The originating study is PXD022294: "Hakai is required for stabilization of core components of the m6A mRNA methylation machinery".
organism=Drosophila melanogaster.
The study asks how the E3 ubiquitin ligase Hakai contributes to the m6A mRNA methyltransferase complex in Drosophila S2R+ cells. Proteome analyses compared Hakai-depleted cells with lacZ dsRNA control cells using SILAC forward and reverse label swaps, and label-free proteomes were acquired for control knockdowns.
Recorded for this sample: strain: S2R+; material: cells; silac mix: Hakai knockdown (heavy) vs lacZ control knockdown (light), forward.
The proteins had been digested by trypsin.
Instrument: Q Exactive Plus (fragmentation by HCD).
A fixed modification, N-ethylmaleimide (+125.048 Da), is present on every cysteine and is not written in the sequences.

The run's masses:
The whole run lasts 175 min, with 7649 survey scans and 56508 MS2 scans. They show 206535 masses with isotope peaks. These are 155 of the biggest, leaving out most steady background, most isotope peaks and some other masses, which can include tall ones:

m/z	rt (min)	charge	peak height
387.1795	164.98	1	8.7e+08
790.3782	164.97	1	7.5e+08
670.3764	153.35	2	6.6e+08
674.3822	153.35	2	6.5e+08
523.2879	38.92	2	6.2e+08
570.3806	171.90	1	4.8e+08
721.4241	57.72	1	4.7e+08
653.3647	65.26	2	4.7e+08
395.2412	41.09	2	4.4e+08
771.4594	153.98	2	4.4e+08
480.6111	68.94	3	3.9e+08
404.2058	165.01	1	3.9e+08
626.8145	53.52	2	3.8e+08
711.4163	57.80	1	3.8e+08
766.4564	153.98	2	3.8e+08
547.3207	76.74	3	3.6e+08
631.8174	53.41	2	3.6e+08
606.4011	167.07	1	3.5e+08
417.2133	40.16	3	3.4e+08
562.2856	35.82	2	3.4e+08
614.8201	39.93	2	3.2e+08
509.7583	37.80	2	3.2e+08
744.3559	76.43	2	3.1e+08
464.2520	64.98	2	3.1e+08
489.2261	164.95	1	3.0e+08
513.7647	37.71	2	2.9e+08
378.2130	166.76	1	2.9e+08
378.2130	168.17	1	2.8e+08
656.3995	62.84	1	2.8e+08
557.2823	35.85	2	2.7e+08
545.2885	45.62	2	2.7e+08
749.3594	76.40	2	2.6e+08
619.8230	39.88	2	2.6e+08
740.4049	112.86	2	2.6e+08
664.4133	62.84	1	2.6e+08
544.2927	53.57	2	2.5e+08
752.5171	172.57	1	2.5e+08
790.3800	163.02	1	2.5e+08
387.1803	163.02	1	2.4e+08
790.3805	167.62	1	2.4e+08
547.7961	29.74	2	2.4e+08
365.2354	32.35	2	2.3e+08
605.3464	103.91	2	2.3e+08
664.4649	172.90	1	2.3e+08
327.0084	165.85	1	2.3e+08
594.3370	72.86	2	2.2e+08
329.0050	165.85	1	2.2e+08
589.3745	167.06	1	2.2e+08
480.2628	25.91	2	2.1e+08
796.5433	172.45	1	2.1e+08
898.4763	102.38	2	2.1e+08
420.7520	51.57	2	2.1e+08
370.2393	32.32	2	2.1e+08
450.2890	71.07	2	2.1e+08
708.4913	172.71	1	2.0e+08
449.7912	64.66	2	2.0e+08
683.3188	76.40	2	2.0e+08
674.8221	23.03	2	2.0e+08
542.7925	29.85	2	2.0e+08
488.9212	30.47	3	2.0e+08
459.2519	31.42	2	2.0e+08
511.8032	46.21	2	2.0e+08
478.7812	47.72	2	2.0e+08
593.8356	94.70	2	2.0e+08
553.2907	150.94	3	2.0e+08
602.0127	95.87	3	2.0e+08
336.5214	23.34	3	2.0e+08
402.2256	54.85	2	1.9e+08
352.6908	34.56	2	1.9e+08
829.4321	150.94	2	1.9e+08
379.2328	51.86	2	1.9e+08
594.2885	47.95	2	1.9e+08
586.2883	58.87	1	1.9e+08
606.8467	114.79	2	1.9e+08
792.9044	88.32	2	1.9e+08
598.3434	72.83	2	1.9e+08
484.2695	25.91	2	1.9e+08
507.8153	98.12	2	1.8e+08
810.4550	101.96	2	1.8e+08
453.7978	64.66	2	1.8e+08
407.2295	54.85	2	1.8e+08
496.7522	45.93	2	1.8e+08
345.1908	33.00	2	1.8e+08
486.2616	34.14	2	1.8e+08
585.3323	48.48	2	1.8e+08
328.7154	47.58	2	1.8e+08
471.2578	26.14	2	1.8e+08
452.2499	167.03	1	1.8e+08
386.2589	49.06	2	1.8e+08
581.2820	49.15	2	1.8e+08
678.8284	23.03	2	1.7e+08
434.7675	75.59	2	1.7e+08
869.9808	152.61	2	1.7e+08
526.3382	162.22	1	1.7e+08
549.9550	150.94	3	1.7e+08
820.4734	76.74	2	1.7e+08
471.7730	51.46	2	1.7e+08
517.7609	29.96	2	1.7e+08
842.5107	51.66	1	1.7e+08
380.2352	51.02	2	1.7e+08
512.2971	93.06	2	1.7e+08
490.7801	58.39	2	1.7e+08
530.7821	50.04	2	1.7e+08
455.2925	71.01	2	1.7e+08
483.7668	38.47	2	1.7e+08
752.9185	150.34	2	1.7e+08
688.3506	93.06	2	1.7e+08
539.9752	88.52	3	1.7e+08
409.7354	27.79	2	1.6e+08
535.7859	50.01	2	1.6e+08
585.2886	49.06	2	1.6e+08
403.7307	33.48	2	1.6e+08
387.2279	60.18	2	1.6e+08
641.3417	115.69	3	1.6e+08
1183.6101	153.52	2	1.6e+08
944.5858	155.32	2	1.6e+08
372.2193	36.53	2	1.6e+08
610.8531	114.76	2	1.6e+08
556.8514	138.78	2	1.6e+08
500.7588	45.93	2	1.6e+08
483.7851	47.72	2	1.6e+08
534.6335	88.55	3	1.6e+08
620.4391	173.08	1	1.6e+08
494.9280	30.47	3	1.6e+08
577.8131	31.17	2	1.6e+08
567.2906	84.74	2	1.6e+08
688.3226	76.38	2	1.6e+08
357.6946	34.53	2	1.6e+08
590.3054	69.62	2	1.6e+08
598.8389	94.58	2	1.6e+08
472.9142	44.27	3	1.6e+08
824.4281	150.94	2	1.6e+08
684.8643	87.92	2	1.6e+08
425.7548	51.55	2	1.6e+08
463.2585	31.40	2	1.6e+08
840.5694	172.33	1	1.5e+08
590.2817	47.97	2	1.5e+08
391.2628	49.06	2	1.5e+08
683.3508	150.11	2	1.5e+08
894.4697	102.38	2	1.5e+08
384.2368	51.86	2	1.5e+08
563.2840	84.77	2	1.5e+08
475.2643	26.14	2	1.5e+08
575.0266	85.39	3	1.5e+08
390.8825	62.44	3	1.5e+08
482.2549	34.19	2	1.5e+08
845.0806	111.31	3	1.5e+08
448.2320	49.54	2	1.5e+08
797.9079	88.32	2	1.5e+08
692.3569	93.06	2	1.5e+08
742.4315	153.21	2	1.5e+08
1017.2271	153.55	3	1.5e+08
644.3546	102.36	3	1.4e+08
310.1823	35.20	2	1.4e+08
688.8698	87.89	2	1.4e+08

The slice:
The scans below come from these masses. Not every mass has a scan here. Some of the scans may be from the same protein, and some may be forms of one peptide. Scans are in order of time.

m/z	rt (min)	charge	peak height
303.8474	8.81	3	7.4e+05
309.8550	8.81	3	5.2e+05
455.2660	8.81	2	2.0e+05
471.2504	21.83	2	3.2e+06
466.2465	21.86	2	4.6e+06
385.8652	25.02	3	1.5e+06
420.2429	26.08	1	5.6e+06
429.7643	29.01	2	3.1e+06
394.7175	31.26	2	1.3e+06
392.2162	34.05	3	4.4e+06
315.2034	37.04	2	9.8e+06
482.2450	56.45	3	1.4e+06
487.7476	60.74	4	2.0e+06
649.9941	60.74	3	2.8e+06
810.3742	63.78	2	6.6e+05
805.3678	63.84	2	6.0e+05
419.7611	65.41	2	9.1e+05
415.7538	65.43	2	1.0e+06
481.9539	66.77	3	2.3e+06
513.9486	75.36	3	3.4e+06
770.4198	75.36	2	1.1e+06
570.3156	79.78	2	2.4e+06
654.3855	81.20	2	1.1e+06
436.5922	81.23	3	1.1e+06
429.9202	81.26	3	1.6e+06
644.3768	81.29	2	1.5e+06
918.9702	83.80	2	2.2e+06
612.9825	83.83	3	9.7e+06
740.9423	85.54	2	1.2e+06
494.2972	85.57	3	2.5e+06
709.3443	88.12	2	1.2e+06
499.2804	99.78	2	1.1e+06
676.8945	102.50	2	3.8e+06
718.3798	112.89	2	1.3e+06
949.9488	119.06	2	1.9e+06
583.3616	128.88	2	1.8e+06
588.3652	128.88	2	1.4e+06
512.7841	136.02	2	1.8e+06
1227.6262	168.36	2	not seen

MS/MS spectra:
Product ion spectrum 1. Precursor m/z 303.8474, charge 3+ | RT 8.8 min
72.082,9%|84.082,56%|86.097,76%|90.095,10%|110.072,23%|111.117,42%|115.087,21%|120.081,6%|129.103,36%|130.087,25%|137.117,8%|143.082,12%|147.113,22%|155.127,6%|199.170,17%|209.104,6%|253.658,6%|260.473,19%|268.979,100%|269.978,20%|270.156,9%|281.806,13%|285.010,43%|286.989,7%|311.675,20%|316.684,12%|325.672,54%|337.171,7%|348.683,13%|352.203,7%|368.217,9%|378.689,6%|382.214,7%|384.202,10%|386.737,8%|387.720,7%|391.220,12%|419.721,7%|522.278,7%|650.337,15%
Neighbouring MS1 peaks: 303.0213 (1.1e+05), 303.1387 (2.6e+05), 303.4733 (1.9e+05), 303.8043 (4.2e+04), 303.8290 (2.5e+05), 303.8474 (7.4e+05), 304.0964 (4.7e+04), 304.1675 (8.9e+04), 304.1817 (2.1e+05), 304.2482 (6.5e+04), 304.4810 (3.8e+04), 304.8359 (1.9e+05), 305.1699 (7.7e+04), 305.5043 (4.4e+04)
Interpretation: HRVEQLK
Estimated probability: 0.95
Protein: Elongator complex protein 3 (Elp3, Q9VQZ6)
Peaks accounted for:
imm(L/I): 86.10
imm(K-NH3): 84.08
b5^2: 325.67
y1-H2O: 129.10
y1-NH3: 130.09
imm(H): 110.07
y1: 147.11
b5: 650.34
imm(V): 72.08
y6^2: 386.74
b6^2: 382.21
b4: 522.28

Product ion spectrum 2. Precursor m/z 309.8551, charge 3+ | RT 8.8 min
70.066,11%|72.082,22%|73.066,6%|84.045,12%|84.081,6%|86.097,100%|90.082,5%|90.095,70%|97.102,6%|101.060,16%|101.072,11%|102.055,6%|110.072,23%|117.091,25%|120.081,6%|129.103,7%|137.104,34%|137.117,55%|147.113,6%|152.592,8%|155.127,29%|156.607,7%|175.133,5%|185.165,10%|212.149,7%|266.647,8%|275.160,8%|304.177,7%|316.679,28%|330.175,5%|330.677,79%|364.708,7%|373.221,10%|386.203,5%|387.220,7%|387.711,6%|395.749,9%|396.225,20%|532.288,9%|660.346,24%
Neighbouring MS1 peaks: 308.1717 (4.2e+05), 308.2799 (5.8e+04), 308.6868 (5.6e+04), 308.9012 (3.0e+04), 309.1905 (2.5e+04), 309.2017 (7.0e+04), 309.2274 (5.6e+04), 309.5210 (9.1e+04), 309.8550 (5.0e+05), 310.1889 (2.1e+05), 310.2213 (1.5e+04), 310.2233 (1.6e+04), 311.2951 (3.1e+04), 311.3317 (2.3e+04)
Interpretation: HR(+10)VEQLK(+8)
Estimated probability: 0.95
Protein: Elongator complex protein 3 (Elp3, Q9VQZ6)
Peaks accounted for:
imm(L/I): 86.10
b5^2: 330.68
y1-H2O: 137.12
y1: 155.13
b5: 660.35
imm(H): 110.07
imm(V): 72.08
imm(E-H2O): 84.05
imm(Q): 101.07
y6^2: 395.75
b4: 532.29
b4^2: 266.65
b2^2: 152.59
b2: 304.18
b6^2: 387.22
imm(E): 102.06

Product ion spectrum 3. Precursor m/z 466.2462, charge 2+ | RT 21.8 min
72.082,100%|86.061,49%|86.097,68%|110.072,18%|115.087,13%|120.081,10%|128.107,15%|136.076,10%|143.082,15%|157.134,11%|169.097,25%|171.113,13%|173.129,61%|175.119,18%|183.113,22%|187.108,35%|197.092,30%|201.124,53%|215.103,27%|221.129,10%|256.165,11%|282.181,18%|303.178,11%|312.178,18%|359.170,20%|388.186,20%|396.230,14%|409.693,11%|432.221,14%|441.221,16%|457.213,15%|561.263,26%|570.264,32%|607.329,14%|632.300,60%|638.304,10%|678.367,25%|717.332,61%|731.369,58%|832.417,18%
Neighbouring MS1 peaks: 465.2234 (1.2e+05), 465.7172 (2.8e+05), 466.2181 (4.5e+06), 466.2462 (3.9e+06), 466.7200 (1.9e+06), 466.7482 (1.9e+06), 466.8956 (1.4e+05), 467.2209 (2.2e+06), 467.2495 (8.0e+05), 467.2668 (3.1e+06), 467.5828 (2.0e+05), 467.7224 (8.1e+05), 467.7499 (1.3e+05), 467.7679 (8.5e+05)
Interpretation: VTVAEEGAR
Estimated probability: 0.99
Protein: Phosphate carrier protein, mitochondrial (Mpcp2, Q9XZE4)
Peaks accounted for:
imm(V): 72.08
a2: 173.13
y6: 632.30
y7: 731.37
b2: 201.12
y5: 561.26
b2-H2O: 183.11
b3-H2O: 282.18
y8: 832.42
y1: 175.12
y4: 432.22
internal VA: 171.11
y3: 303.18

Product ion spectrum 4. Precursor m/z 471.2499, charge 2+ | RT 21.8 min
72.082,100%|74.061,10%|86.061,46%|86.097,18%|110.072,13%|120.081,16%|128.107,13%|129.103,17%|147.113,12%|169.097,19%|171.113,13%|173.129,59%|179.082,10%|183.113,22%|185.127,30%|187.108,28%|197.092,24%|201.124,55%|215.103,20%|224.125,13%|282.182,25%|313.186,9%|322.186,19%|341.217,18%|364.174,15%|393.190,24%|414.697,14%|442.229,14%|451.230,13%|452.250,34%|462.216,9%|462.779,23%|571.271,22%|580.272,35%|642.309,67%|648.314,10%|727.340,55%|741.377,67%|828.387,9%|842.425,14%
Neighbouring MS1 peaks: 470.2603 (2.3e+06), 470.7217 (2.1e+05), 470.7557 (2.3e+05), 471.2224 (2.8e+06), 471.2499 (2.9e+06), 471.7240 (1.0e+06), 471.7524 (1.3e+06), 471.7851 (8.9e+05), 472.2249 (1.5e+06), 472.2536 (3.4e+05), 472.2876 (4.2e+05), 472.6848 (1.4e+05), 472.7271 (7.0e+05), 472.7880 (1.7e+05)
Compared with scan 3, this peptide measures about 10.01 Da heavier. The peaks in common include that scan's b2. Moved by the same mass: scan 3's y1 to 185.13, y3 to 313.19, y4 to 442.23, y5 to 571.27, y6 to 642.31.
Interpretation: VTVAEEGAR(+10)
Estimated probability: 0.99
Protein: Phosphate carrier protein, mitochondrial (Mpcp2, Q9XZE4)
Peaks accounted for:
imm(V): 72.08
y6: 642.31
y7: 741.38
a2: 173.13
b2: 201.12
y1: 185.13
b3-H2O: 282.18
y5: 571.27
b2-H2O: 183.11
y4: 442.23
y8: 842.43
internal VA: 171.11
imm(T): 74.06
y3: 313.19

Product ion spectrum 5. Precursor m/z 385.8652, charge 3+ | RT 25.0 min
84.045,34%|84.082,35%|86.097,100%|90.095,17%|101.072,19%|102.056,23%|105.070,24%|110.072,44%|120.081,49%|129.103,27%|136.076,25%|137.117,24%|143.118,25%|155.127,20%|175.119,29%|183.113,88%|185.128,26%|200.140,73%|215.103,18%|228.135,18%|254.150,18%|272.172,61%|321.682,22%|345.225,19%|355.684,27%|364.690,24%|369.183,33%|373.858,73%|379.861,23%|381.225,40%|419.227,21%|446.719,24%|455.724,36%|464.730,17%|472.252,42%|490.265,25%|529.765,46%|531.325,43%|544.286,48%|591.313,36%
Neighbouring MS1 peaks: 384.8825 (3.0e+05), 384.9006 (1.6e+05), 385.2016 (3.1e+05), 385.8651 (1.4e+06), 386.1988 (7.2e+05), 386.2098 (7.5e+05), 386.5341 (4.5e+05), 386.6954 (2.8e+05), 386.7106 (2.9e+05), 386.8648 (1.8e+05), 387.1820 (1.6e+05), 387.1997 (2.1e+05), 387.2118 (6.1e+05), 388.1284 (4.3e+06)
Interpretation: unassigned

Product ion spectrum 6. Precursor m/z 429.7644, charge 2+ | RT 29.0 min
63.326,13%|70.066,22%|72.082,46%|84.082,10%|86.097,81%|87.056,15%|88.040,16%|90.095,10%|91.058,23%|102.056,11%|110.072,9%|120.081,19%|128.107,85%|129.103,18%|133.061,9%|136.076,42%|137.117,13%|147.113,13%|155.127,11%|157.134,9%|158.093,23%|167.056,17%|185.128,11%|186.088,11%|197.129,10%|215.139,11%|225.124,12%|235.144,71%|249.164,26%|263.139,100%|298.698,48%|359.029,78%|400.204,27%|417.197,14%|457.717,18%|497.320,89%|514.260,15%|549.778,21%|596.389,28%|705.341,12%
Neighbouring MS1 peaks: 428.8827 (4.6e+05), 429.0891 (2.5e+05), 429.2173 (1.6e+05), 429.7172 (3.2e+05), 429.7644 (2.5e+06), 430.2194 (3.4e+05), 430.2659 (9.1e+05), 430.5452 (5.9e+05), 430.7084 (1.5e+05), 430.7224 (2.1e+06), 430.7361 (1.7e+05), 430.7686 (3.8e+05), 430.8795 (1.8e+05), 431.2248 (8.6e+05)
Interpretation: YVVPKPR
Estimated probability: 0.70
Protein: Phosphate carrier protein, mitochondrial (Mpcp2, Q9XZE4), if the peptide is right
Peaks accounted for:
b2: 263.14
y4: 497.32
a2: 235.14
y5^2: 298.70
imm(V): 72.08
imm(Y): 136.08
y5: 596.39
y4^2: 249.16
y1-NH3: 158.09
imm(P): 70.07
internal VP: 197.13
imm(K-NH3): 84.08

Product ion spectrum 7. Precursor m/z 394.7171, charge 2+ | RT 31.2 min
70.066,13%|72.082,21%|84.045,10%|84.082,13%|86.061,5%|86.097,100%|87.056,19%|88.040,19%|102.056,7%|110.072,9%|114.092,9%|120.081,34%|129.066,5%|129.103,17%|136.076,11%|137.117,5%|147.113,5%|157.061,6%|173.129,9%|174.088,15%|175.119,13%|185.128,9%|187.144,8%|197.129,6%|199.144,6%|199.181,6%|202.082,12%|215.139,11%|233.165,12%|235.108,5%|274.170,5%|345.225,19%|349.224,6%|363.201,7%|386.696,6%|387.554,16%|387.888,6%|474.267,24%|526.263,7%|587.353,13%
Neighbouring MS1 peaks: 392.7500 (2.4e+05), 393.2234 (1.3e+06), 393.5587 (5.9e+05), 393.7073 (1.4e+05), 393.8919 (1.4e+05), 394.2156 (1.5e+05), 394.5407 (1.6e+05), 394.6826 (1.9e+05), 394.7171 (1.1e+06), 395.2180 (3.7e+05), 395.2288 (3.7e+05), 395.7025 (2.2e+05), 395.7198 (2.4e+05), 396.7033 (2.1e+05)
Interpretation: NSLEGIR
Estimated probability: 0.95
Protein: Probable 26S proteasome non-ATPase regulatory subunit 3 (Rpn3, P25161)
Peaks accounted for:
imm(L/I): 86.10
y4: 474.27
y3: 345.23
a1: 87.06
a2: 174.09
y5: 587.35
y1: 175.12
b2: 202.08
imm(E-H2O): 84.05
imm(E): 102.06

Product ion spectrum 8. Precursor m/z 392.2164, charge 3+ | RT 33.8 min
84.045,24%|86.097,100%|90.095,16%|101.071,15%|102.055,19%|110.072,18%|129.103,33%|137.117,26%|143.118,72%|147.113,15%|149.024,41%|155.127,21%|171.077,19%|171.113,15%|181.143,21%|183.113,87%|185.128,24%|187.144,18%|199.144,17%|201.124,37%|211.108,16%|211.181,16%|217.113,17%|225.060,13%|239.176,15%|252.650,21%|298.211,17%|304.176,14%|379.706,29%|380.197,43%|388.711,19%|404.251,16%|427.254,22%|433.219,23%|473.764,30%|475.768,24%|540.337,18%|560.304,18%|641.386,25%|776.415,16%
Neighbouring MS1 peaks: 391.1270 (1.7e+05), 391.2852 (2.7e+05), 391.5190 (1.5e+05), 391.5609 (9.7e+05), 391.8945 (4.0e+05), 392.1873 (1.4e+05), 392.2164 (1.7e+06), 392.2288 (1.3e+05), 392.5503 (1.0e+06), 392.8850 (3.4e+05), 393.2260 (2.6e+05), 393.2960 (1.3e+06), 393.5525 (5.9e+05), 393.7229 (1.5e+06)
Interpretation: EVGIQEIHNK(+8)
Estimated probability: 0.25
Protein: Elongator complex protein 3 (Elp3, Q9VQZ6), if the peptide is right
Peaks accounted for:
imm(L/I): 86.10
y6-NH3^2: 380.20
a2: 201.12
y8^2: 473.76
y6-H2O^2: 379.71
y1-H2O: 137.12
imm(E-H2O): 84.05
y1: 155.13
a1: 102.06
y6^2: 388.71
imm(H): 110.07
b2-H2O: 211.11
y6: 776.42
imm(Q): 101.07

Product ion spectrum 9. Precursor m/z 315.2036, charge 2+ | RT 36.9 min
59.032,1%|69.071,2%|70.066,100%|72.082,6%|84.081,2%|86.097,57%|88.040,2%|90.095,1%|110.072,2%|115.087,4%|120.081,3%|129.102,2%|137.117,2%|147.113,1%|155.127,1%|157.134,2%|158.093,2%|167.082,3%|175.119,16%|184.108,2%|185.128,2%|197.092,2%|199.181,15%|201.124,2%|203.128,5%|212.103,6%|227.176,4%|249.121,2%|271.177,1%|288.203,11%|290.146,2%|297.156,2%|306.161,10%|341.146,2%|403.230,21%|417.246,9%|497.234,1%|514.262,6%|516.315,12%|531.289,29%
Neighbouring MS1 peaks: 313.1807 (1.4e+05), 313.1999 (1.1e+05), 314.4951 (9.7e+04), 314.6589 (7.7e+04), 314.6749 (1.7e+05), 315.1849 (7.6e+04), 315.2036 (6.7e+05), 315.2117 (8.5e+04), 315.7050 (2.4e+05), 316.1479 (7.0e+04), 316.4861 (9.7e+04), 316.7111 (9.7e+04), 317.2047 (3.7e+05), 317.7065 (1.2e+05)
Interpretation: no peptide assigned

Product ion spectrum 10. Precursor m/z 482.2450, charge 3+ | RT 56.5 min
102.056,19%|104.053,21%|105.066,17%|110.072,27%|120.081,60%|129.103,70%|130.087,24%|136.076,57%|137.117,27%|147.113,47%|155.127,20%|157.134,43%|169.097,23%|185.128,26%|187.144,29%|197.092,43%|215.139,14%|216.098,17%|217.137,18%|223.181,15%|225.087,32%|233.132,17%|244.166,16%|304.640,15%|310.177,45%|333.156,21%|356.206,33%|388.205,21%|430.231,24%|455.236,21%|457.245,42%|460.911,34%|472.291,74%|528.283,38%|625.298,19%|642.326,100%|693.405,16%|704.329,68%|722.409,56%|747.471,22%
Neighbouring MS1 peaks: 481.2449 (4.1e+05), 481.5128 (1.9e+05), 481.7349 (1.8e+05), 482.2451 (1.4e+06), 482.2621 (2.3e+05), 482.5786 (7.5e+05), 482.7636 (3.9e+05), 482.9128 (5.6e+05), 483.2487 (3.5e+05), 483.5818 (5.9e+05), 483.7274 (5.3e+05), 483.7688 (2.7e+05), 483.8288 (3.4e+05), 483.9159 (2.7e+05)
Interpretation: M(ox)LKEEGVNAFYK
Estimated probability: 0.99
Protein: Phosphate carrier protein, mitochondrial (Mpcp2, Q9XZE4)
Peaks accounted for:
y5: 642.33
y1-H2O: 129.10
b6: 704.33
imm(F): 120.08
imm(Y): 136.08
y1: 147.11
y2: 310.18
y3: 457.25
y4: 528.28
p-CH4SO^3: 460.91
y1-NH3: 130.09
imm(M): 104.05
internal NAF: 333.16
y5-NH3: 625.30
imm(E): 102.06
a2: 233.13

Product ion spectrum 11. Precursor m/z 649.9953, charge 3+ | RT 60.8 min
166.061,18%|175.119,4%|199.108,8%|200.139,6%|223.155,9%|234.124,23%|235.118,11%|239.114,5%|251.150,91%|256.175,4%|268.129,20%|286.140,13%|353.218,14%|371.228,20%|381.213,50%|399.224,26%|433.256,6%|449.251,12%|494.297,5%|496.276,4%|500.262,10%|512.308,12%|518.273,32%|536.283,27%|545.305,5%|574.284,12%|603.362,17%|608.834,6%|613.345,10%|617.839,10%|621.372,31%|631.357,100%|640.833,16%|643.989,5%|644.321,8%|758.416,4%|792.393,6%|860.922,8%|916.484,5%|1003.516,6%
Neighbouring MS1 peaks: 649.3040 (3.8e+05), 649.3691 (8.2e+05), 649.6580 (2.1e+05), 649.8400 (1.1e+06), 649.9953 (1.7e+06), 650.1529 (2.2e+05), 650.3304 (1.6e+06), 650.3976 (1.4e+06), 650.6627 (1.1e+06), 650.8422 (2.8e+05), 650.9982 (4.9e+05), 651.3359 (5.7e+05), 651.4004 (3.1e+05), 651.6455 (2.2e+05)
Interpretation: NLHDALSGHSSANVAEAVR
Estimated probability: 0.90
Protein: Elongator complex protein 3 (Elp3, Q9VQZ6)
Peaks accounted for:
y17^3: 574.28
y17^2: 860.92
p-NH3^3: 644.32
y16^2: 792.39
a2: 200.14
y10: 1003.52
y9: 916.48
y5: 545.31
p-H2O^3: 643.99
y1: 175.12
y2-H2O: 256.18
y7: 758.42

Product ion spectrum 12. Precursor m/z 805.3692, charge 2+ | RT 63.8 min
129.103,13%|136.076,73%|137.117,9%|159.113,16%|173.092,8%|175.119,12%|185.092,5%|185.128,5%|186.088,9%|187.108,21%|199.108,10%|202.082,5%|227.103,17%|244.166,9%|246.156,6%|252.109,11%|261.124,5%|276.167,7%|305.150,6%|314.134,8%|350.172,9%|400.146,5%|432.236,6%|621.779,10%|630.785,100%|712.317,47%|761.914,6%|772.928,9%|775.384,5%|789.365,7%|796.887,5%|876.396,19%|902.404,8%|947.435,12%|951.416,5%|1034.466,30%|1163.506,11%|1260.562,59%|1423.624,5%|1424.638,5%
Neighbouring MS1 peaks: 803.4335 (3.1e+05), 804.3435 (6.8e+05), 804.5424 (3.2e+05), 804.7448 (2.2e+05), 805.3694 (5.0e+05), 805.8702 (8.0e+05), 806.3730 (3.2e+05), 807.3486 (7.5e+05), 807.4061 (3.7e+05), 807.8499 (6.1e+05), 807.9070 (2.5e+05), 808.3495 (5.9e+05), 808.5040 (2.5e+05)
Interpretation: SVYPESASNNEWAR
Estimated probability: 0.99
Protein: Probable 26S proteasome non-ATPase regulatory subunit 3 (Rpn3, P25161)
Peaks accounted for:
y11^2: 630.79
imm(Y): 136.08
y11: 1260.56
y12^2: 712.32
y9: 1034.47
b2: 187.11
y7: 876.40
internal PE: 227.10
a2: 159.11
y8: 947.44
y1: 175.12
y10: 1163.51
y11-H2O^2: 621.78
internal PE-CO: 199.11
b3: 350.17
internal PES: 314.13
y6: 789.37
y2: 246.16
y3: 432.24
y12 iso1: 1424.64
internal YP: 261.12
internal SN: 202.08
y12: 1423.62

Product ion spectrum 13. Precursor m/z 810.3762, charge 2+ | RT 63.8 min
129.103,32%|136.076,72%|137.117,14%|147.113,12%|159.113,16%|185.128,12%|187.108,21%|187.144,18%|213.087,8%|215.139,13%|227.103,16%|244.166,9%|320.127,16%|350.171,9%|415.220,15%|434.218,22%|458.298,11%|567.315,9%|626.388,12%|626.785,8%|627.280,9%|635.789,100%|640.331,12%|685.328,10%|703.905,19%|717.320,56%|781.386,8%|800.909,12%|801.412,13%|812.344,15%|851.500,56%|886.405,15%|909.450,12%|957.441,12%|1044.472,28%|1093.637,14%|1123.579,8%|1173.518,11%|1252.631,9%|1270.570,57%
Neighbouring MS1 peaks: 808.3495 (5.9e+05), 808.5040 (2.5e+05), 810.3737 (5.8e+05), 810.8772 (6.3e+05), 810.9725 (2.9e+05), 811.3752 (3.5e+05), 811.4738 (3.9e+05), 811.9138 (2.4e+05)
Relative to scan 12, this peptide measures about 10.01 Da heavier. The peaks in common include that scan's b2 and b3. Shifted by that mass: scan 12's y1 to 185.13, y7 to 886.41, y8 to 957.44, y9 to 1044.47, y10 to 1173.52.
Interpretation: SVYPESASNNEWAR(+10)
Estimated probability: 0.99
Protein: Probable 26S proteasome non-ATPase regulatory subunit 3 (Rpn3, P25161)
Peaks accounted for:
y11^2: 635.79
imm(Y): 136.08
y11: 1270.57
y12^2: 717.32
y9: 1044.47
b2: 187.11
internal PE: 227.10
a2: 159.11
y7: 886.41
y1: 185.13
y8: 957.44
y10: 1173.52
y5: 685.33
y11-NH3^2: 627.28
b3: 350.17
y11-H2O^2: 626.79

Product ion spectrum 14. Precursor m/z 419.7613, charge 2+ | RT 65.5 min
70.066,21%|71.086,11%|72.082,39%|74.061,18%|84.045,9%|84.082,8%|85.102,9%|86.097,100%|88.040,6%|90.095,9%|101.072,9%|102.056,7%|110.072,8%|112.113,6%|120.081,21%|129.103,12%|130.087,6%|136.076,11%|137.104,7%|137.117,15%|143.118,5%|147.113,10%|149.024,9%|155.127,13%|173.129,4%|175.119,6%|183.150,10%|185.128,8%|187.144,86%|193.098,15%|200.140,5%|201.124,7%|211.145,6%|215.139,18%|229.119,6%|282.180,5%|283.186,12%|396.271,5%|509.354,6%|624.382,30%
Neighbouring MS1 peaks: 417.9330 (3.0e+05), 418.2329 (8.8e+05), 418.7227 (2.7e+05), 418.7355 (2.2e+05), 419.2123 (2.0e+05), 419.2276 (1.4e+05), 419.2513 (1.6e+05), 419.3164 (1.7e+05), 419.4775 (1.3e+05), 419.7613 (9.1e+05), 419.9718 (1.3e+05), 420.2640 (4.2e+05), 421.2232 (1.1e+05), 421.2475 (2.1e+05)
Interpretation: TLDLIGAK(+8)
Estimated probability: 0.99
Protein: Probable 26S proteasome non-ATPase regulatory subunit 3 (Rpn3, P25161)
Peaks accounted for:
imm(L/I): 86.10
a2: 187.14
y6: 624.38
b2: 215.14
a1: 74.06
y1-H2O: 137.12
y1: 155.13
y3: 283.19
internal LD-CO: 201.12
imm(D): 88.04
internal LD: 229.12
y5: 509.35
y4: 396.27

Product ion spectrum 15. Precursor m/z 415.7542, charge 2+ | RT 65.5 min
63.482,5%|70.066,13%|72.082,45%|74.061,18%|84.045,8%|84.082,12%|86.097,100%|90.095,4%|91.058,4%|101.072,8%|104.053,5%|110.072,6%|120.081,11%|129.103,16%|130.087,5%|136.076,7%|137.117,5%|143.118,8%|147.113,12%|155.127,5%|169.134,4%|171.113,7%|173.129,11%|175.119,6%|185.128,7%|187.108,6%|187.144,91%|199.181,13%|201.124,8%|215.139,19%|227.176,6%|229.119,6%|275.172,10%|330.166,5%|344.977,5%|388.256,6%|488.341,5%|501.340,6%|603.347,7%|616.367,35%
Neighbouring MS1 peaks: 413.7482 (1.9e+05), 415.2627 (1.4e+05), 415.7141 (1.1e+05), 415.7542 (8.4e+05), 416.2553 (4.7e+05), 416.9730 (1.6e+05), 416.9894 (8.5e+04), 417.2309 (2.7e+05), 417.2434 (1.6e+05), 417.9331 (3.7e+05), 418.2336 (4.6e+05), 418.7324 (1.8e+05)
Relative to scan 14, this peptide measures about 8.01 Da lighter. Recurring here: that scan's b2. Shifted by that mass: scan 14's y1 to 147.11, y3 to 275.17, y4 to 388.26, y5 to 501.34, y6 to 616.37.
Interpretation: TLDLIGAK
Estimated probability: 0.99
Protein: Probable 26S proteasome non-ATPase regulatory subunit 3 (Rpn3, P25161)
Peaks accounted for:
imm(L/I): 86.10
a2: 187.14
y6: 616.37
b2: 215.14
a1: 74.06
y1-H2O: 129.10
internal LI-CO: 199.18
y1: 147.11
imm(K-NH3): 84.08
y3: 275.17
internal IG-CO: 143.12
y2-NH3: 201.12
internal IG: 171.11
internal LI: 227.18
y4: 388.26
internal LD: 229.12
y5: 501.34
y1-NH3: 130.09
b3: 330.17

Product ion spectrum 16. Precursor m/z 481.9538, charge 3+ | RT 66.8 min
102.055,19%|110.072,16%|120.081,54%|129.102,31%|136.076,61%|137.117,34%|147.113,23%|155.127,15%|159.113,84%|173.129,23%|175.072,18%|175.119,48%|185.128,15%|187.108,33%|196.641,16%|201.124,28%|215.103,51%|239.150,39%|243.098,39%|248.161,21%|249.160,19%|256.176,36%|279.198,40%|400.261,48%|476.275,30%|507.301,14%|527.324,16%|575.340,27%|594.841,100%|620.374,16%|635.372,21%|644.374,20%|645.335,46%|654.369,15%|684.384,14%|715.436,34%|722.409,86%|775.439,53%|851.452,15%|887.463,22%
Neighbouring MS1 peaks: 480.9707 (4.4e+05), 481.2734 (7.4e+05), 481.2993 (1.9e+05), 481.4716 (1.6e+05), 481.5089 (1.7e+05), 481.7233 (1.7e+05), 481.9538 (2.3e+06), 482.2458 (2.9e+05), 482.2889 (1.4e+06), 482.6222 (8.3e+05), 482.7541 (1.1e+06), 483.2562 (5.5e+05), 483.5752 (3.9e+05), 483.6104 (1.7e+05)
Interpretation: VRPYEIELIRR
Estimated probability: 0.90
Protein: Elongator complex protein 3 (Elp3, Q9VQZ6)
Peaks accounted for:
y9^2: 594.84
imm(Y): 136.08
b2-NH3^2: 120.08
y1: 175.12
y6^2: 400.26
b5: 645.34
y4^2: 279.20
b2-NH3: 239.15
b2: 256.18
p-NH3^3: 476.28
b7: 887.46
b10^2: 635.37
imm(E): 102.06

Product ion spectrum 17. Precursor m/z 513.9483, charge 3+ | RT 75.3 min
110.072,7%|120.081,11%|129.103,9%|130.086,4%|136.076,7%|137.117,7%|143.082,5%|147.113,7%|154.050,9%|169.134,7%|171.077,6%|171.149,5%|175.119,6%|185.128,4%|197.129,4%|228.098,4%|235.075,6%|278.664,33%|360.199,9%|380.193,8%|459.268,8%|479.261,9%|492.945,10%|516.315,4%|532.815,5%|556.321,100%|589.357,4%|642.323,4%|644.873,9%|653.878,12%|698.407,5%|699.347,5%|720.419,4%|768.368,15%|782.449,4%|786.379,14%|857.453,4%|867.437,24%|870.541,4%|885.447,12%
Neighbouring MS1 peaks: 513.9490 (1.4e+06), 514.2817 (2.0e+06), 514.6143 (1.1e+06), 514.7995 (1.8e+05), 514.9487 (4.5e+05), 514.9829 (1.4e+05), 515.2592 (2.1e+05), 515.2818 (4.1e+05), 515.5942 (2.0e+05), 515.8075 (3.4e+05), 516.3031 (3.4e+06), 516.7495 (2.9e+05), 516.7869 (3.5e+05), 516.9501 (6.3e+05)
Interpretation: ELHVYGSVVPVNAR
Estimated probability: 0.99
Protein: Elongator complex protein 3 (Elp3, Q9VQZ6)
Peaks accounted for:
y5: 556.32
y5^2: 278.66
b8-H2O: 867.44
b7-H2O: 768.37
b7: 786.38
b8: 885.45
b4: 479.26
y3: 360.20
y4: 459.27
b3: 380.19
imm(Y): 136.08
imm(H): 110.07
internal VP-CO: 169.13
y1: 175.12
b6: 699.35
internal VP: 197.13
a8: 857.45
b5: 642.32

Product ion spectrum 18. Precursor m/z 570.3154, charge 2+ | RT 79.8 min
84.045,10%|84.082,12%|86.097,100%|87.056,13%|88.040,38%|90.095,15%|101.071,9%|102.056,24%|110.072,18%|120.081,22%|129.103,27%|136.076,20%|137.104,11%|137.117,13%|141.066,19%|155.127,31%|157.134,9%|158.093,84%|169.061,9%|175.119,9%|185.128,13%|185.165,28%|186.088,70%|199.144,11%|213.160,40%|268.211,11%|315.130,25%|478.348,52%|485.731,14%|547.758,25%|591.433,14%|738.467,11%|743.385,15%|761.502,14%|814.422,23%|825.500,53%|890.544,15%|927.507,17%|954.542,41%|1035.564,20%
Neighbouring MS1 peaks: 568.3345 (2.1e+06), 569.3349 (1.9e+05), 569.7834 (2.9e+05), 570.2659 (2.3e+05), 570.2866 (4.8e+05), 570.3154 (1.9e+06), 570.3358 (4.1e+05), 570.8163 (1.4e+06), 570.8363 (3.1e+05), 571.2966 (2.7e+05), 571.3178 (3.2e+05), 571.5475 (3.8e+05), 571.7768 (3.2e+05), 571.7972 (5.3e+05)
Interpretation: ANESLRPGAPK
Estimated probability: 0.35
Protein: RE58223p (CG2663, Q7JRE6), if the peptide is right
Peaks accounted for:
imm(L/I): 86.10
a2: 158.09
b2: 186.09
y8: 825.50
y9: 954.54
y1-H2O: 129.10
b3: 315.13
imm(E): 102.06
imm(N): 87.06
imm(K-NH3): 84.08
y7: 738.47
imm(E-H2O): 84.05
b2-NH3: 169.06

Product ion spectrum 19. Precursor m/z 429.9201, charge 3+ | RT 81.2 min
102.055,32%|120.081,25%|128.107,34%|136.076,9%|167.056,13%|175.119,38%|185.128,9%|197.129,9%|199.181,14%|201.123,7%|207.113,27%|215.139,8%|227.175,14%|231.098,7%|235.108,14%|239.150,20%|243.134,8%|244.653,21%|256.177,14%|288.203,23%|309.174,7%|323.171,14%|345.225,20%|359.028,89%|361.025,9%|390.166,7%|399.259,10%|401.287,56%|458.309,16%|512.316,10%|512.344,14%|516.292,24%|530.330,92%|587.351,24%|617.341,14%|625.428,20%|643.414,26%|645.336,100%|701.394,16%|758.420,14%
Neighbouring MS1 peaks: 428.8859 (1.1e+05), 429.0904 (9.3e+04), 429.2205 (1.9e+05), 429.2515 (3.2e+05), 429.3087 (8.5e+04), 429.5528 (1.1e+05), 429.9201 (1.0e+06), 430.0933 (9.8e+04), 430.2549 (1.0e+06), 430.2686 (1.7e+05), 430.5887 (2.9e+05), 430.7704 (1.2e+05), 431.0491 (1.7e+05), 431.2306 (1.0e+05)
Relative to scan 16, the neutral mass is about 156.10 Da lighter. The peaks in common include scan 16's b2, b5 and y1.
Interpretation: VRPYEIELIR
Estimated probability: 0.99
Protein: Elongator complex protein 3 (Elp3, Q9VQZ6)
Peaks accounted for:
b5: 645.34
y4: 530.33
y3: 401.29
y1: 175.12
imm(E): 102.06
y5: 643.41
b2-NH3^2: 120.08
b4: 516.29
y2: 288.20
b2-NH3: 239.15
b2: 256.18
internal LI-CO: 199.18
b5^2: 323.17
b6: 758.42
internal LI: 227.18
a5: 617.34
y4-H2O: 512.32
imm(Y): 136.08
internal EI: 243.13
internal EI-CO: 215.14
internal PYE: 390.17

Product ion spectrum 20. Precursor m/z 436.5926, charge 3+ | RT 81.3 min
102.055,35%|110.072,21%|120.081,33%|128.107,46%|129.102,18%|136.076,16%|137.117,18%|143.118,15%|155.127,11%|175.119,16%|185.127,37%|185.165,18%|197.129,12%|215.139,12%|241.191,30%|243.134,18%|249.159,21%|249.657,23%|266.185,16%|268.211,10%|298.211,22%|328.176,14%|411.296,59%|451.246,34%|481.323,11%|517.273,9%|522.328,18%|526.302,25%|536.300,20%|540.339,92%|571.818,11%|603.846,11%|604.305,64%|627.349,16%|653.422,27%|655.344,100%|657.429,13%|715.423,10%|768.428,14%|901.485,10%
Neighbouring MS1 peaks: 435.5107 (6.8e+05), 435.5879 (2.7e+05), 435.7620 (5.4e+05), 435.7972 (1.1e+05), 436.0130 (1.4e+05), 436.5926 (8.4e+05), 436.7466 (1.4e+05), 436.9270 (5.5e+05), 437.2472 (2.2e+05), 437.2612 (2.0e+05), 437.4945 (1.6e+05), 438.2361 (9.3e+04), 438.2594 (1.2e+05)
Interpretation: VR(+10)PYEIELIR(+10)
Estimated probability: 0.99
Protein: Elongator complex protein 3 (Elp3, Q9VQZ6)
Peaks accounted for:
b5: 655.34
y4: 540.34
y3: 411.30
y1: 185.13
imm(E): 102.06
y5: 653.42
b4: 526.30
y2: 298.21
b2-NH3: 249.16
internal EI: 243.13
y4-H2O: 522.33
a5: 627.35
imm(Y): 136.08
b2: 266.19
b5^2: 328.18
b6: 768.43
internal EI-CO: 215.14

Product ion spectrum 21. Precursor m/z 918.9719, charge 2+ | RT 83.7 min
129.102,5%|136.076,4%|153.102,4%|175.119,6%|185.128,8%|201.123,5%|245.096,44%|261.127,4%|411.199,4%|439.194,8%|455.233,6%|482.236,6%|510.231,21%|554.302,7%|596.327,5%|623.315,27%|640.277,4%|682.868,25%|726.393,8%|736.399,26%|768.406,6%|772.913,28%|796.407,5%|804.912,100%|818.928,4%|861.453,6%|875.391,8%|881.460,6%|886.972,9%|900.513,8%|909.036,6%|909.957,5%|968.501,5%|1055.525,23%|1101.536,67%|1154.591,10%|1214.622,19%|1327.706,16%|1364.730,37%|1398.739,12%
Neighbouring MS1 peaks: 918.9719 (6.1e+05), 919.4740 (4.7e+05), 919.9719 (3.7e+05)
Interpretation: DIPM(ox)PLVSSGVEHGNLR
Estimated probability: 0.99
Protein: Elongator complex protein 3 (Elp3, Q9VQZ6)
Peaks accounted for:
y15^2: 804.91
y13: 1364.73
y15-CH4SO^2: 772.91
y13^2: 682.87
y10: 1055.53
y11: 1154.59
p-CH4SO^2: 886.97
internal PM(ox)PLV: 554.30
internal IPM(ox)P: 455.23
y16^2: 861.45
y8: 881.46
y1: 175.12
y5: 596.33
p-H2O^2: 909.96
a2: 201.12
y15-NH3^2: 796.41

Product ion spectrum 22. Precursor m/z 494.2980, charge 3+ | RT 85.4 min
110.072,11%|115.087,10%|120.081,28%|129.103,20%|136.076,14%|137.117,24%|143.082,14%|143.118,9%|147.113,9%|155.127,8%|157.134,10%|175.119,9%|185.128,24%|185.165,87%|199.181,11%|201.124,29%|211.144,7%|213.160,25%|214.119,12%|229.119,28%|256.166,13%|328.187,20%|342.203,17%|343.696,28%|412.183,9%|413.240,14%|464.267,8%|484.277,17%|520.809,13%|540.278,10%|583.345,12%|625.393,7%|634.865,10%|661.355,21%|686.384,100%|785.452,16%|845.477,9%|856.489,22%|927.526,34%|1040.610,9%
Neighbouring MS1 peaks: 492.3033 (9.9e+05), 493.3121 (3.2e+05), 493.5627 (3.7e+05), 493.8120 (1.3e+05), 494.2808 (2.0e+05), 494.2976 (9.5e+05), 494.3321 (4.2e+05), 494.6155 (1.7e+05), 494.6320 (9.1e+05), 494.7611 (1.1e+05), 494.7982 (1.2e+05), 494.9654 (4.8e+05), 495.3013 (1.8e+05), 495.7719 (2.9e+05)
Interpretation: LVDIIAAVPQDAKK
Estimated probability: 0.99
Protein: Elongator complex protein 3 (Elp3, Q9VQZ6)
Peaks accounted for:
y6: 686.38
a2: 185.17
y9: 927.53
internal DI-CO: 201.12
internal DI: 229.12
y6^2: 343.70
b2: 213.16
internal IA: 185.13
y8: 856.49
y1-H2O: 129.10
b3: 328.19
internal DII: 342.20
y7: 785.45
internal DIIA: 413.24
internal AA: 143.08
y10^2: 520.81
internal IAA: 256.17
y12^2: 634.87
internal PQDAK: 540.28
internal IA-CO: 157.13
internal AA-CO: 115.09
y1: 147.11
y10: 1040.61
internal PQDA: 412.18
y9^2: 464.27
b6: 625.39

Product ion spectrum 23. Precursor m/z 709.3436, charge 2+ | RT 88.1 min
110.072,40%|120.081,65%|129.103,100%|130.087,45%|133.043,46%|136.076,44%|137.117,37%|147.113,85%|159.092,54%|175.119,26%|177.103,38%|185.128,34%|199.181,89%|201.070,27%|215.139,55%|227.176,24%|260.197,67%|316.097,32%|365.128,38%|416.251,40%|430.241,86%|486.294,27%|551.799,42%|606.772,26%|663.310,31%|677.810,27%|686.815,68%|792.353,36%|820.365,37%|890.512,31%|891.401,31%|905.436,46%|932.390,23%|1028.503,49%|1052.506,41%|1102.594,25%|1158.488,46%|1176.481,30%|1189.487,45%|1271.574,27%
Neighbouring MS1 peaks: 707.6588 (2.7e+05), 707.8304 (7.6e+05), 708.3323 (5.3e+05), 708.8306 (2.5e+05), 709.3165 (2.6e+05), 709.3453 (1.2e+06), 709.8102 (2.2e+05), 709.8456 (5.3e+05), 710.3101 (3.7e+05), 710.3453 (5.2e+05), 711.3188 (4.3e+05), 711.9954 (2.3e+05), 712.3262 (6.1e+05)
Interpretation: CSPDTFRPELK
Estimated probability: 0.99
Protein: Elongator complex protein 3 (Elp3, Q9VQZ6)
Peaks accounted for:
y1-H2O: 129.10
y1: 147.11
y2: 260.20
imm(F): 120.08
b9: 1158.49
y1-NH3: 130.09
y9^2: 551.80
b2: 316.10
y7: 890.51
b10: 1271.57
y4: 486.29
a1: 201.07
y9: 1102.59
b7: 932.39

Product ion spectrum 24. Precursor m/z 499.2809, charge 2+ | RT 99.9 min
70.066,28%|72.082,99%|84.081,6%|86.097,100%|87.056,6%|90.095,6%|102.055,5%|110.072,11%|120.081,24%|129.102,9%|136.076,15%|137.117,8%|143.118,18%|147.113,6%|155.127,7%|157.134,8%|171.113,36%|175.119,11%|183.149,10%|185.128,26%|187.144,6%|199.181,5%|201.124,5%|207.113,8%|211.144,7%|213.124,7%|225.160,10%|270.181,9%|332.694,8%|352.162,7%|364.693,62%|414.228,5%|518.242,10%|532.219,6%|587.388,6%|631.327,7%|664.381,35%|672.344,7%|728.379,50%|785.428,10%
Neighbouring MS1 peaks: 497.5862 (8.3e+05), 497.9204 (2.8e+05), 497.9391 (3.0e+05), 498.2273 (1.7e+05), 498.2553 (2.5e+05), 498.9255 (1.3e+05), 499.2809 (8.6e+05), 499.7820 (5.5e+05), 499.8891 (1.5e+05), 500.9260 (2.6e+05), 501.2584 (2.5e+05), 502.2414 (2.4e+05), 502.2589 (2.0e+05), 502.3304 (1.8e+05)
Interpretation: GLVPLWM(ox)R(+10)
Estimated probability: 0.80
Other candidates: GLVPLW(ox)MR(+10) (prob. 0.20)
Protein: Phosphate carrier protein, mitochondrial (Mpcp2, Q9XZE4)
Fragments explained for the first candidate:
imm(L/I): 86.10
imm(V): 72.08
y5^2: 364.69
y5: 728.38
b2: 171.11
y5-CH4SO: 664.38
imm(P): 70.07
y1: 185.13
a2: 143.12
y3: 518.24
internal PL-CO: 183.15
b3: 270.18
y5-CH4SO^2: 332.69
y4: 631.33
internal PL: 211.14
y6^2: 414.23

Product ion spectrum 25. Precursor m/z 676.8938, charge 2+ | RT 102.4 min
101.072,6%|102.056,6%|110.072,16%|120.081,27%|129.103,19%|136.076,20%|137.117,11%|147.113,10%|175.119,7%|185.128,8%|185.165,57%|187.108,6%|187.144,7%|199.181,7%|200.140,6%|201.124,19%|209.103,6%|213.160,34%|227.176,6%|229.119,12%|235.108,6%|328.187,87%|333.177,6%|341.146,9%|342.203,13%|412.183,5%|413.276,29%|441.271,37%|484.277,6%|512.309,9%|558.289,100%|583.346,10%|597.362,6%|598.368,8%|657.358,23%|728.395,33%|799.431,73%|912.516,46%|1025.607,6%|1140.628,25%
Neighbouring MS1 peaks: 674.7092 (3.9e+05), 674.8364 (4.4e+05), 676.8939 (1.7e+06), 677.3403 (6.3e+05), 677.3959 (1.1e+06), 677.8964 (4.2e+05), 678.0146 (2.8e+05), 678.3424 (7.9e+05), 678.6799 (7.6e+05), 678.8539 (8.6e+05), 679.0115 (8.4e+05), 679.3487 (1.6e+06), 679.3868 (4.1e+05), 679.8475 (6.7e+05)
Compared with scan 22, this peptide measures about 128.10 Da lighter. Recurring here: scan 22's b2, b3 and y1. Moved by the same mass: that scan's y6 to 558.29 (y5 here), y7 to 657.36 (y6 here), y8 to 728.40 (y7 here), y9 to 799.43 (y8 here), y10 to 912.52 (y9 here).
Interpretation: LVDIIAAVPQDAK
Estimated probability: 0.99
Protein: Elongator complex protein 3 (Elp3, Q9VQZ6)
Peaks accounted for:
y5: 558.29
b3: 328.19
y8: 799.43
a2: 185.17
y9: 912.52
b4: 441.27
b2: 213.16
y7: 728.40
a4: 413.28
y11: 1140.63
y6: 657.36
y1-H2O: 129.10
y2-NH3: 201.12
internal DII: 342.20
internal DI: 229.12
y1: 147.11
internal PQD: 341.15
internal IA: 185.13
internal II-CO: 199.18
internal II: 227.18
y3: 333.18
imm(Q): 101.07
y2-H2O: 200.14
y10: 1025.61
internal PQDA: 412.18

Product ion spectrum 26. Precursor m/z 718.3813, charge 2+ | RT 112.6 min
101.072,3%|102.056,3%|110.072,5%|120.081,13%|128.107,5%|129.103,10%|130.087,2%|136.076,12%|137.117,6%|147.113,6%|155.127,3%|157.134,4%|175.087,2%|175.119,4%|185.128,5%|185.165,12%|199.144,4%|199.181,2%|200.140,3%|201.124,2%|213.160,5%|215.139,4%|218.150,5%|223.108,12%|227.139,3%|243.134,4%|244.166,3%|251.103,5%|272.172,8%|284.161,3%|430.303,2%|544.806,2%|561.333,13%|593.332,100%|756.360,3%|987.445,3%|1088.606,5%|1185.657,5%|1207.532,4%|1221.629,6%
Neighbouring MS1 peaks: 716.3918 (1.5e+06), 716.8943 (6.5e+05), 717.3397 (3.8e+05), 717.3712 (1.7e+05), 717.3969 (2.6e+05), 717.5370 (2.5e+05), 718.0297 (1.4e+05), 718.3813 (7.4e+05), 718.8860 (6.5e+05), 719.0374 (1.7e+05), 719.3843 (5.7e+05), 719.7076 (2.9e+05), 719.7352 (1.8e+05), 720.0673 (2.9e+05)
Interpretation: SYPPSM(ox)LVDLVAK
Estimated probability: 0.85
Protein: Elongator complex protein 3 (Elp3, Q9VQZ6)
Peaks accounted for:
y11^2: 593.33
y11-CH4SO^2: 561.33
imm(Y): 136.08
internal LV-CO: 185.17
a2: 223.11
y1-H2O: 129.10
y1: 147.11
y10: 1088.61
y2: 218.15
internal LV: 213.16
b2: 251.10
y11: 1185.66
y2-H2O: 200.14
y1-NH3: 130.09
y4: 430.30
y2-NH3: 201.12
y10^2: 544.81

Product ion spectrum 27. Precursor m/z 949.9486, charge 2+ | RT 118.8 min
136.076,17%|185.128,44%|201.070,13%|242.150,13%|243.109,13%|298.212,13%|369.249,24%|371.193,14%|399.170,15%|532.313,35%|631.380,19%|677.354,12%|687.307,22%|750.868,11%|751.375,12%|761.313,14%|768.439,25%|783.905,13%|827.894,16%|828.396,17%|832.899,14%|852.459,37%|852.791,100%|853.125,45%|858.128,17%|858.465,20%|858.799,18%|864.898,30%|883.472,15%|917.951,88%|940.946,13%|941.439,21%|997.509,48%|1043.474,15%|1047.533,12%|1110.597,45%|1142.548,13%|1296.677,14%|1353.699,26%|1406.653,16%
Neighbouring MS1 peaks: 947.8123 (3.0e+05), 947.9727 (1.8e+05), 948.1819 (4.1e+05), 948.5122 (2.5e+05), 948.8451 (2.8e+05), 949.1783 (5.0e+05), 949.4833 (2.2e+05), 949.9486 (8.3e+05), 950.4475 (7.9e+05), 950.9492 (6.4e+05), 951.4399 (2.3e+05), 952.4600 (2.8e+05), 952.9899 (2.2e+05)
Interpretation: unknown

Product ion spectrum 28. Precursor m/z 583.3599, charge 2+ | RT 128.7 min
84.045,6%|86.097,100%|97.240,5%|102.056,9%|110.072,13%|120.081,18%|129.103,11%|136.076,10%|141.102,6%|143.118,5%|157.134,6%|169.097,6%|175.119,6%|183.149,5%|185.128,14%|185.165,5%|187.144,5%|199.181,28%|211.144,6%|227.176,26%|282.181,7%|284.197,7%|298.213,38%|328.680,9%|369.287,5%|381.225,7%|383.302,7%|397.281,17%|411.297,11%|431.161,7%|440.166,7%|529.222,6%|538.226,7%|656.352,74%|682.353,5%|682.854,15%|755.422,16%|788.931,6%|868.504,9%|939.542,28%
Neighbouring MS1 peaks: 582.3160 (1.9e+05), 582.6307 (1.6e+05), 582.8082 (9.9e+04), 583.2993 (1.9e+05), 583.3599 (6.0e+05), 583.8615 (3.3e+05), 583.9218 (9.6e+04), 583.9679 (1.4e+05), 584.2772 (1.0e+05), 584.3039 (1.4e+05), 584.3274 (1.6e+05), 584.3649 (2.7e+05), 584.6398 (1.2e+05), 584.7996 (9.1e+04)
Interpretation: ILALVPPWTR
Estimated probability: 0.99
Protein: Elongator complex protein 3 (Elp3, Q9VQZ6)
Peaks accounted for:
imm(L/I): 86.10
y5: 656.35
b3: 298.21
a2: 199.18
y8: 939.54
b2: 227.18
internal LALV: 397.28
y6: 755.42
internal LA: 185.13
b4: 411.30
y5^2: 328.68
y7: 868.50
internal ALV: 284.20
a4: 383.30
internal LA-CO: 157.13
y1: 175.12

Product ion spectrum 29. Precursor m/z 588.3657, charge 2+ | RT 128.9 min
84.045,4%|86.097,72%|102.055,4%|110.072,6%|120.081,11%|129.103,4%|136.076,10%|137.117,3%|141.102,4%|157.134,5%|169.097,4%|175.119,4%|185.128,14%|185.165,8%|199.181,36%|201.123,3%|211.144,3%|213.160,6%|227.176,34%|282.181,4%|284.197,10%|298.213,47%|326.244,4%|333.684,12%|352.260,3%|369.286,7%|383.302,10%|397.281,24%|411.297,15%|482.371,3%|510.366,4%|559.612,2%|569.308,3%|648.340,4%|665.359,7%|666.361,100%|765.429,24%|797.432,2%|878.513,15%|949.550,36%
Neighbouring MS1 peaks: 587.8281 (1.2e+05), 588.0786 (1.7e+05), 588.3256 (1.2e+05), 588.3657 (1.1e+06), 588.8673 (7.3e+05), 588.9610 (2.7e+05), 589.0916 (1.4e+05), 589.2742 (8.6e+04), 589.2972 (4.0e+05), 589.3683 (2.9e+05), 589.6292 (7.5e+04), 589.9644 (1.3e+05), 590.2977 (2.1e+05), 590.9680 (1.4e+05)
Against scan 28, the neutral mass is about 10.01 Da heavier. Recurring here: scan 28's b2, b3 and b4. Moved by the same mass, divided by the ion's charge: that scan's y1 to 185.13, y5 to 666.36, y5^2 to 333.68, y6 to 765.43, y7 to 878.51.
Interpretation: ILALVPPWTR(+10)
Estimated probability: 0.99
Protein: Elongator complex protein 3 (Elp3, Q9VQZ6)
Peaks accounted for:
y5: 666.36
imm(L/I): 86.10
b3: 298.21
y8: 949.55
a2: 199.18
b2: 227.18
internal LALV: 397.28
y6: 765.43
y7: 878.51
b4: 411.30
y1: 185.13
y5^2: 333.68
a4: 383.30
internal ALV: 284.20
internal LV-CO: 185.17
internal LV: 213.16
b5: 510.37
y4: 569.31
a5: 482.37

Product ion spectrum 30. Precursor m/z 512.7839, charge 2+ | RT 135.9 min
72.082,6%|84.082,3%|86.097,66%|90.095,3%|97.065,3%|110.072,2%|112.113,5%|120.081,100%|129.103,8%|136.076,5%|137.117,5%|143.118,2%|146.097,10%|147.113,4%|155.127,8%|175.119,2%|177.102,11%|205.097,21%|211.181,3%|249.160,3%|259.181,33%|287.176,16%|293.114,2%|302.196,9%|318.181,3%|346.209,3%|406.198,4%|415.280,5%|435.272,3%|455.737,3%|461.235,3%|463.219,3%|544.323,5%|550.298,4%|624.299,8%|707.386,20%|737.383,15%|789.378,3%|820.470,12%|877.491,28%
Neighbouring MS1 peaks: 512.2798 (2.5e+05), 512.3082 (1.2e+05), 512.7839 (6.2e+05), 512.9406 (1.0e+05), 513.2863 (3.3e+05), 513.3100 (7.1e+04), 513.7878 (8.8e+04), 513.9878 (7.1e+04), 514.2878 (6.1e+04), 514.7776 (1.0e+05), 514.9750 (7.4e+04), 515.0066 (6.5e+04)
Interpretation: FGLYELFK(+8)
Estimated probability: 0.99
Protein: Phosphate carrier protein, mitochondrial (Mpcp2, Q9XZE4)
Peaks accounted for:
imm(F): 120.08
imm(L/I): 86.10
y7: 877.49
b2: 205.10
y5: 707.39
y6: 820.47
a2: 177.10
y2: 302.20
y1: 155.13
imm(Y): 136.08
y4: 544.32
y3: 415.28
y1-H2O: 137.12
internal LYE: 406.20
internal GLYE: 463.22
b3: 318.18
internal YE: 293.11

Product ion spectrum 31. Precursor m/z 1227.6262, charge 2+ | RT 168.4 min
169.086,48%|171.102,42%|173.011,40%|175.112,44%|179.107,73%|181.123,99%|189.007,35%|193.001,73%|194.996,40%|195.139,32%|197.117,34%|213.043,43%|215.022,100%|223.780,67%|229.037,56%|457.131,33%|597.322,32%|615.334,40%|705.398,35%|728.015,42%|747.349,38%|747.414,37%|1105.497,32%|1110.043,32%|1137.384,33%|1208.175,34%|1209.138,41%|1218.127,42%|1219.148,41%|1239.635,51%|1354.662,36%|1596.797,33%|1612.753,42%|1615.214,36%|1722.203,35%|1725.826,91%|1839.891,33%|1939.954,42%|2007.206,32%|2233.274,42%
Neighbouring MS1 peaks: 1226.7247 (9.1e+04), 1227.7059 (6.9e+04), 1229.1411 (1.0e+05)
Interpretation: unassigned

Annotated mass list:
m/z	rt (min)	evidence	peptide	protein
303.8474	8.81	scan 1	HRVEQLK	Elp3
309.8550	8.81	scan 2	HR(+10)VEQLK(+8)	Elp3
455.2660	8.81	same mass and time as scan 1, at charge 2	HRVEQLK	Elp3
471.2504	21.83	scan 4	VTVAEEGAR(+10)	Mpcp2
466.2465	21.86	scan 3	VTVAEEGAR	Mpcp2
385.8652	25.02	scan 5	not assigned	-
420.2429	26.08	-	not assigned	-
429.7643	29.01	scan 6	YVVPKPR (uncertain)	Mpcp2, if the peptide is right
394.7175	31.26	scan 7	NSLEGIR	Rpn3
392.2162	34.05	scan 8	EVGIQEIHNK(+8) (only a guess)	Elp3, if the peptide is right
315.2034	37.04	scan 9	not assigned	-
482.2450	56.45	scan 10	M(ox)LKEEGVNAFYK	Mpcp2
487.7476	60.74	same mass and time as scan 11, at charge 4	NLHDALSGHSSANVAEAVR	Elp3
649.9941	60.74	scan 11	NLHDALSGHSSANVAEAVR	Elp3
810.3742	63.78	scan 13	SVYPESASNNEWAR(+10)	Rpn3
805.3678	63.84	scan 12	SVYPESASNNEWAR	Rpn3
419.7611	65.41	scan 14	TLDLIGAK(+8)	Rpn3
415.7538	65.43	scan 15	TLDLIGAK	Rpn3
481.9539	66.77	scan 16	VRPYEIELIRR	Elp3
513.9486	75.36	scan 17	ELHVYGSVVPVNAR	Elp3
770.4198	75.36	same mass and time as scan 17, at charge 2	ELHVYGSVVPVNAR	Elp3
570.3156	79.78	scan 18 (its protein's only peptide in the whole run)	ANESLRPGAPK (only a guess)	RE58223p (Q7JRE6), if the peptide is right (rests on one peptide)
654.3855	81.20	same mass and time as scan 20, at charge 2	VR(+10)PYEIELIR(+10)	Elp3
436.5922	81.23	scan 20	VR(+10)PYEIELIR(+10)	Elp3
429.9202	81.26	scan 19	VRPYEIELIR	Elp3
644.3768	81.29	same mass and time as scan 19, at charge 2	VRPYEIELIR	Elp3
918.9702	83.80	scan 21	DIPM(ox)PLVSSGVEHGNLR	Elp3
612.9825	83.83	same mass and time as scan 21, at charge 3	DIPM(ox)PLVSSGVEHGNLR	Elp3
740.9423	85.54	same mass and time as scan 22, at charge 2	LVDIIAAVPQDAKK	Elp3
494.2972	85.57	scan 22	LVDIIAAVPQDAKK	Elp3
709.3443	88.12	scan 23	CSPDTFRPELK	Elp3
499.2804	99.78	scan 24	GLVPLWM(ox)R(+10) (site uncertain)	Mpcp2
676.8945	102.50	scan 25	LVDIIAAVPQDAK	Elp3
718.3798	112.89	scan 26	SYPPSM(ox)LVDLVAK	Elp3
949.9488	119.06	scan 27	not assigned	-
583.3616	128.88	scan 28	ILALVPPWTR	Elp3
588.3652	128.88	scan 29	ILALVPPWTR(+10)	Elp3
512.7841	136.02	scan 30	FGLYELFK(+8)	Mpcp2
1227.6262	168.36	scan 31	not assigned	-

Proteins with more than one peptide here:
- Scans 1, 2, 11, 16, 17, 19, 20, 21, 22, 23, 25, 26, 28 and 29: 11 peptides of Elongator complex protein 3 (Elp3, Q9VQZ6). These scans cover residues 59-72, 152-158, 190-208, 341-363, 370-386, 417-427, 458-468 and 476-489 of its 552 residues. Scan 8 may belong here too.
- Scans 3, 4, 10, 24 and 30: 4 peptides of Phosphate carrier protein, mitochondrial (Mpcp2, Q9XZE4). These scans cover residues 106-114, 135-142 and 204-223 of its 356 residues. Scan 6 may belong here too.
- Scans 7, 12, 13, 14 and 15: 3 peptides of Probable 26S proteasome non-ATPase regulatory subunit 3 (Rpn3, P25161). These scans cover residues 163-170, 183-189 and 235-248 of its 494 residues.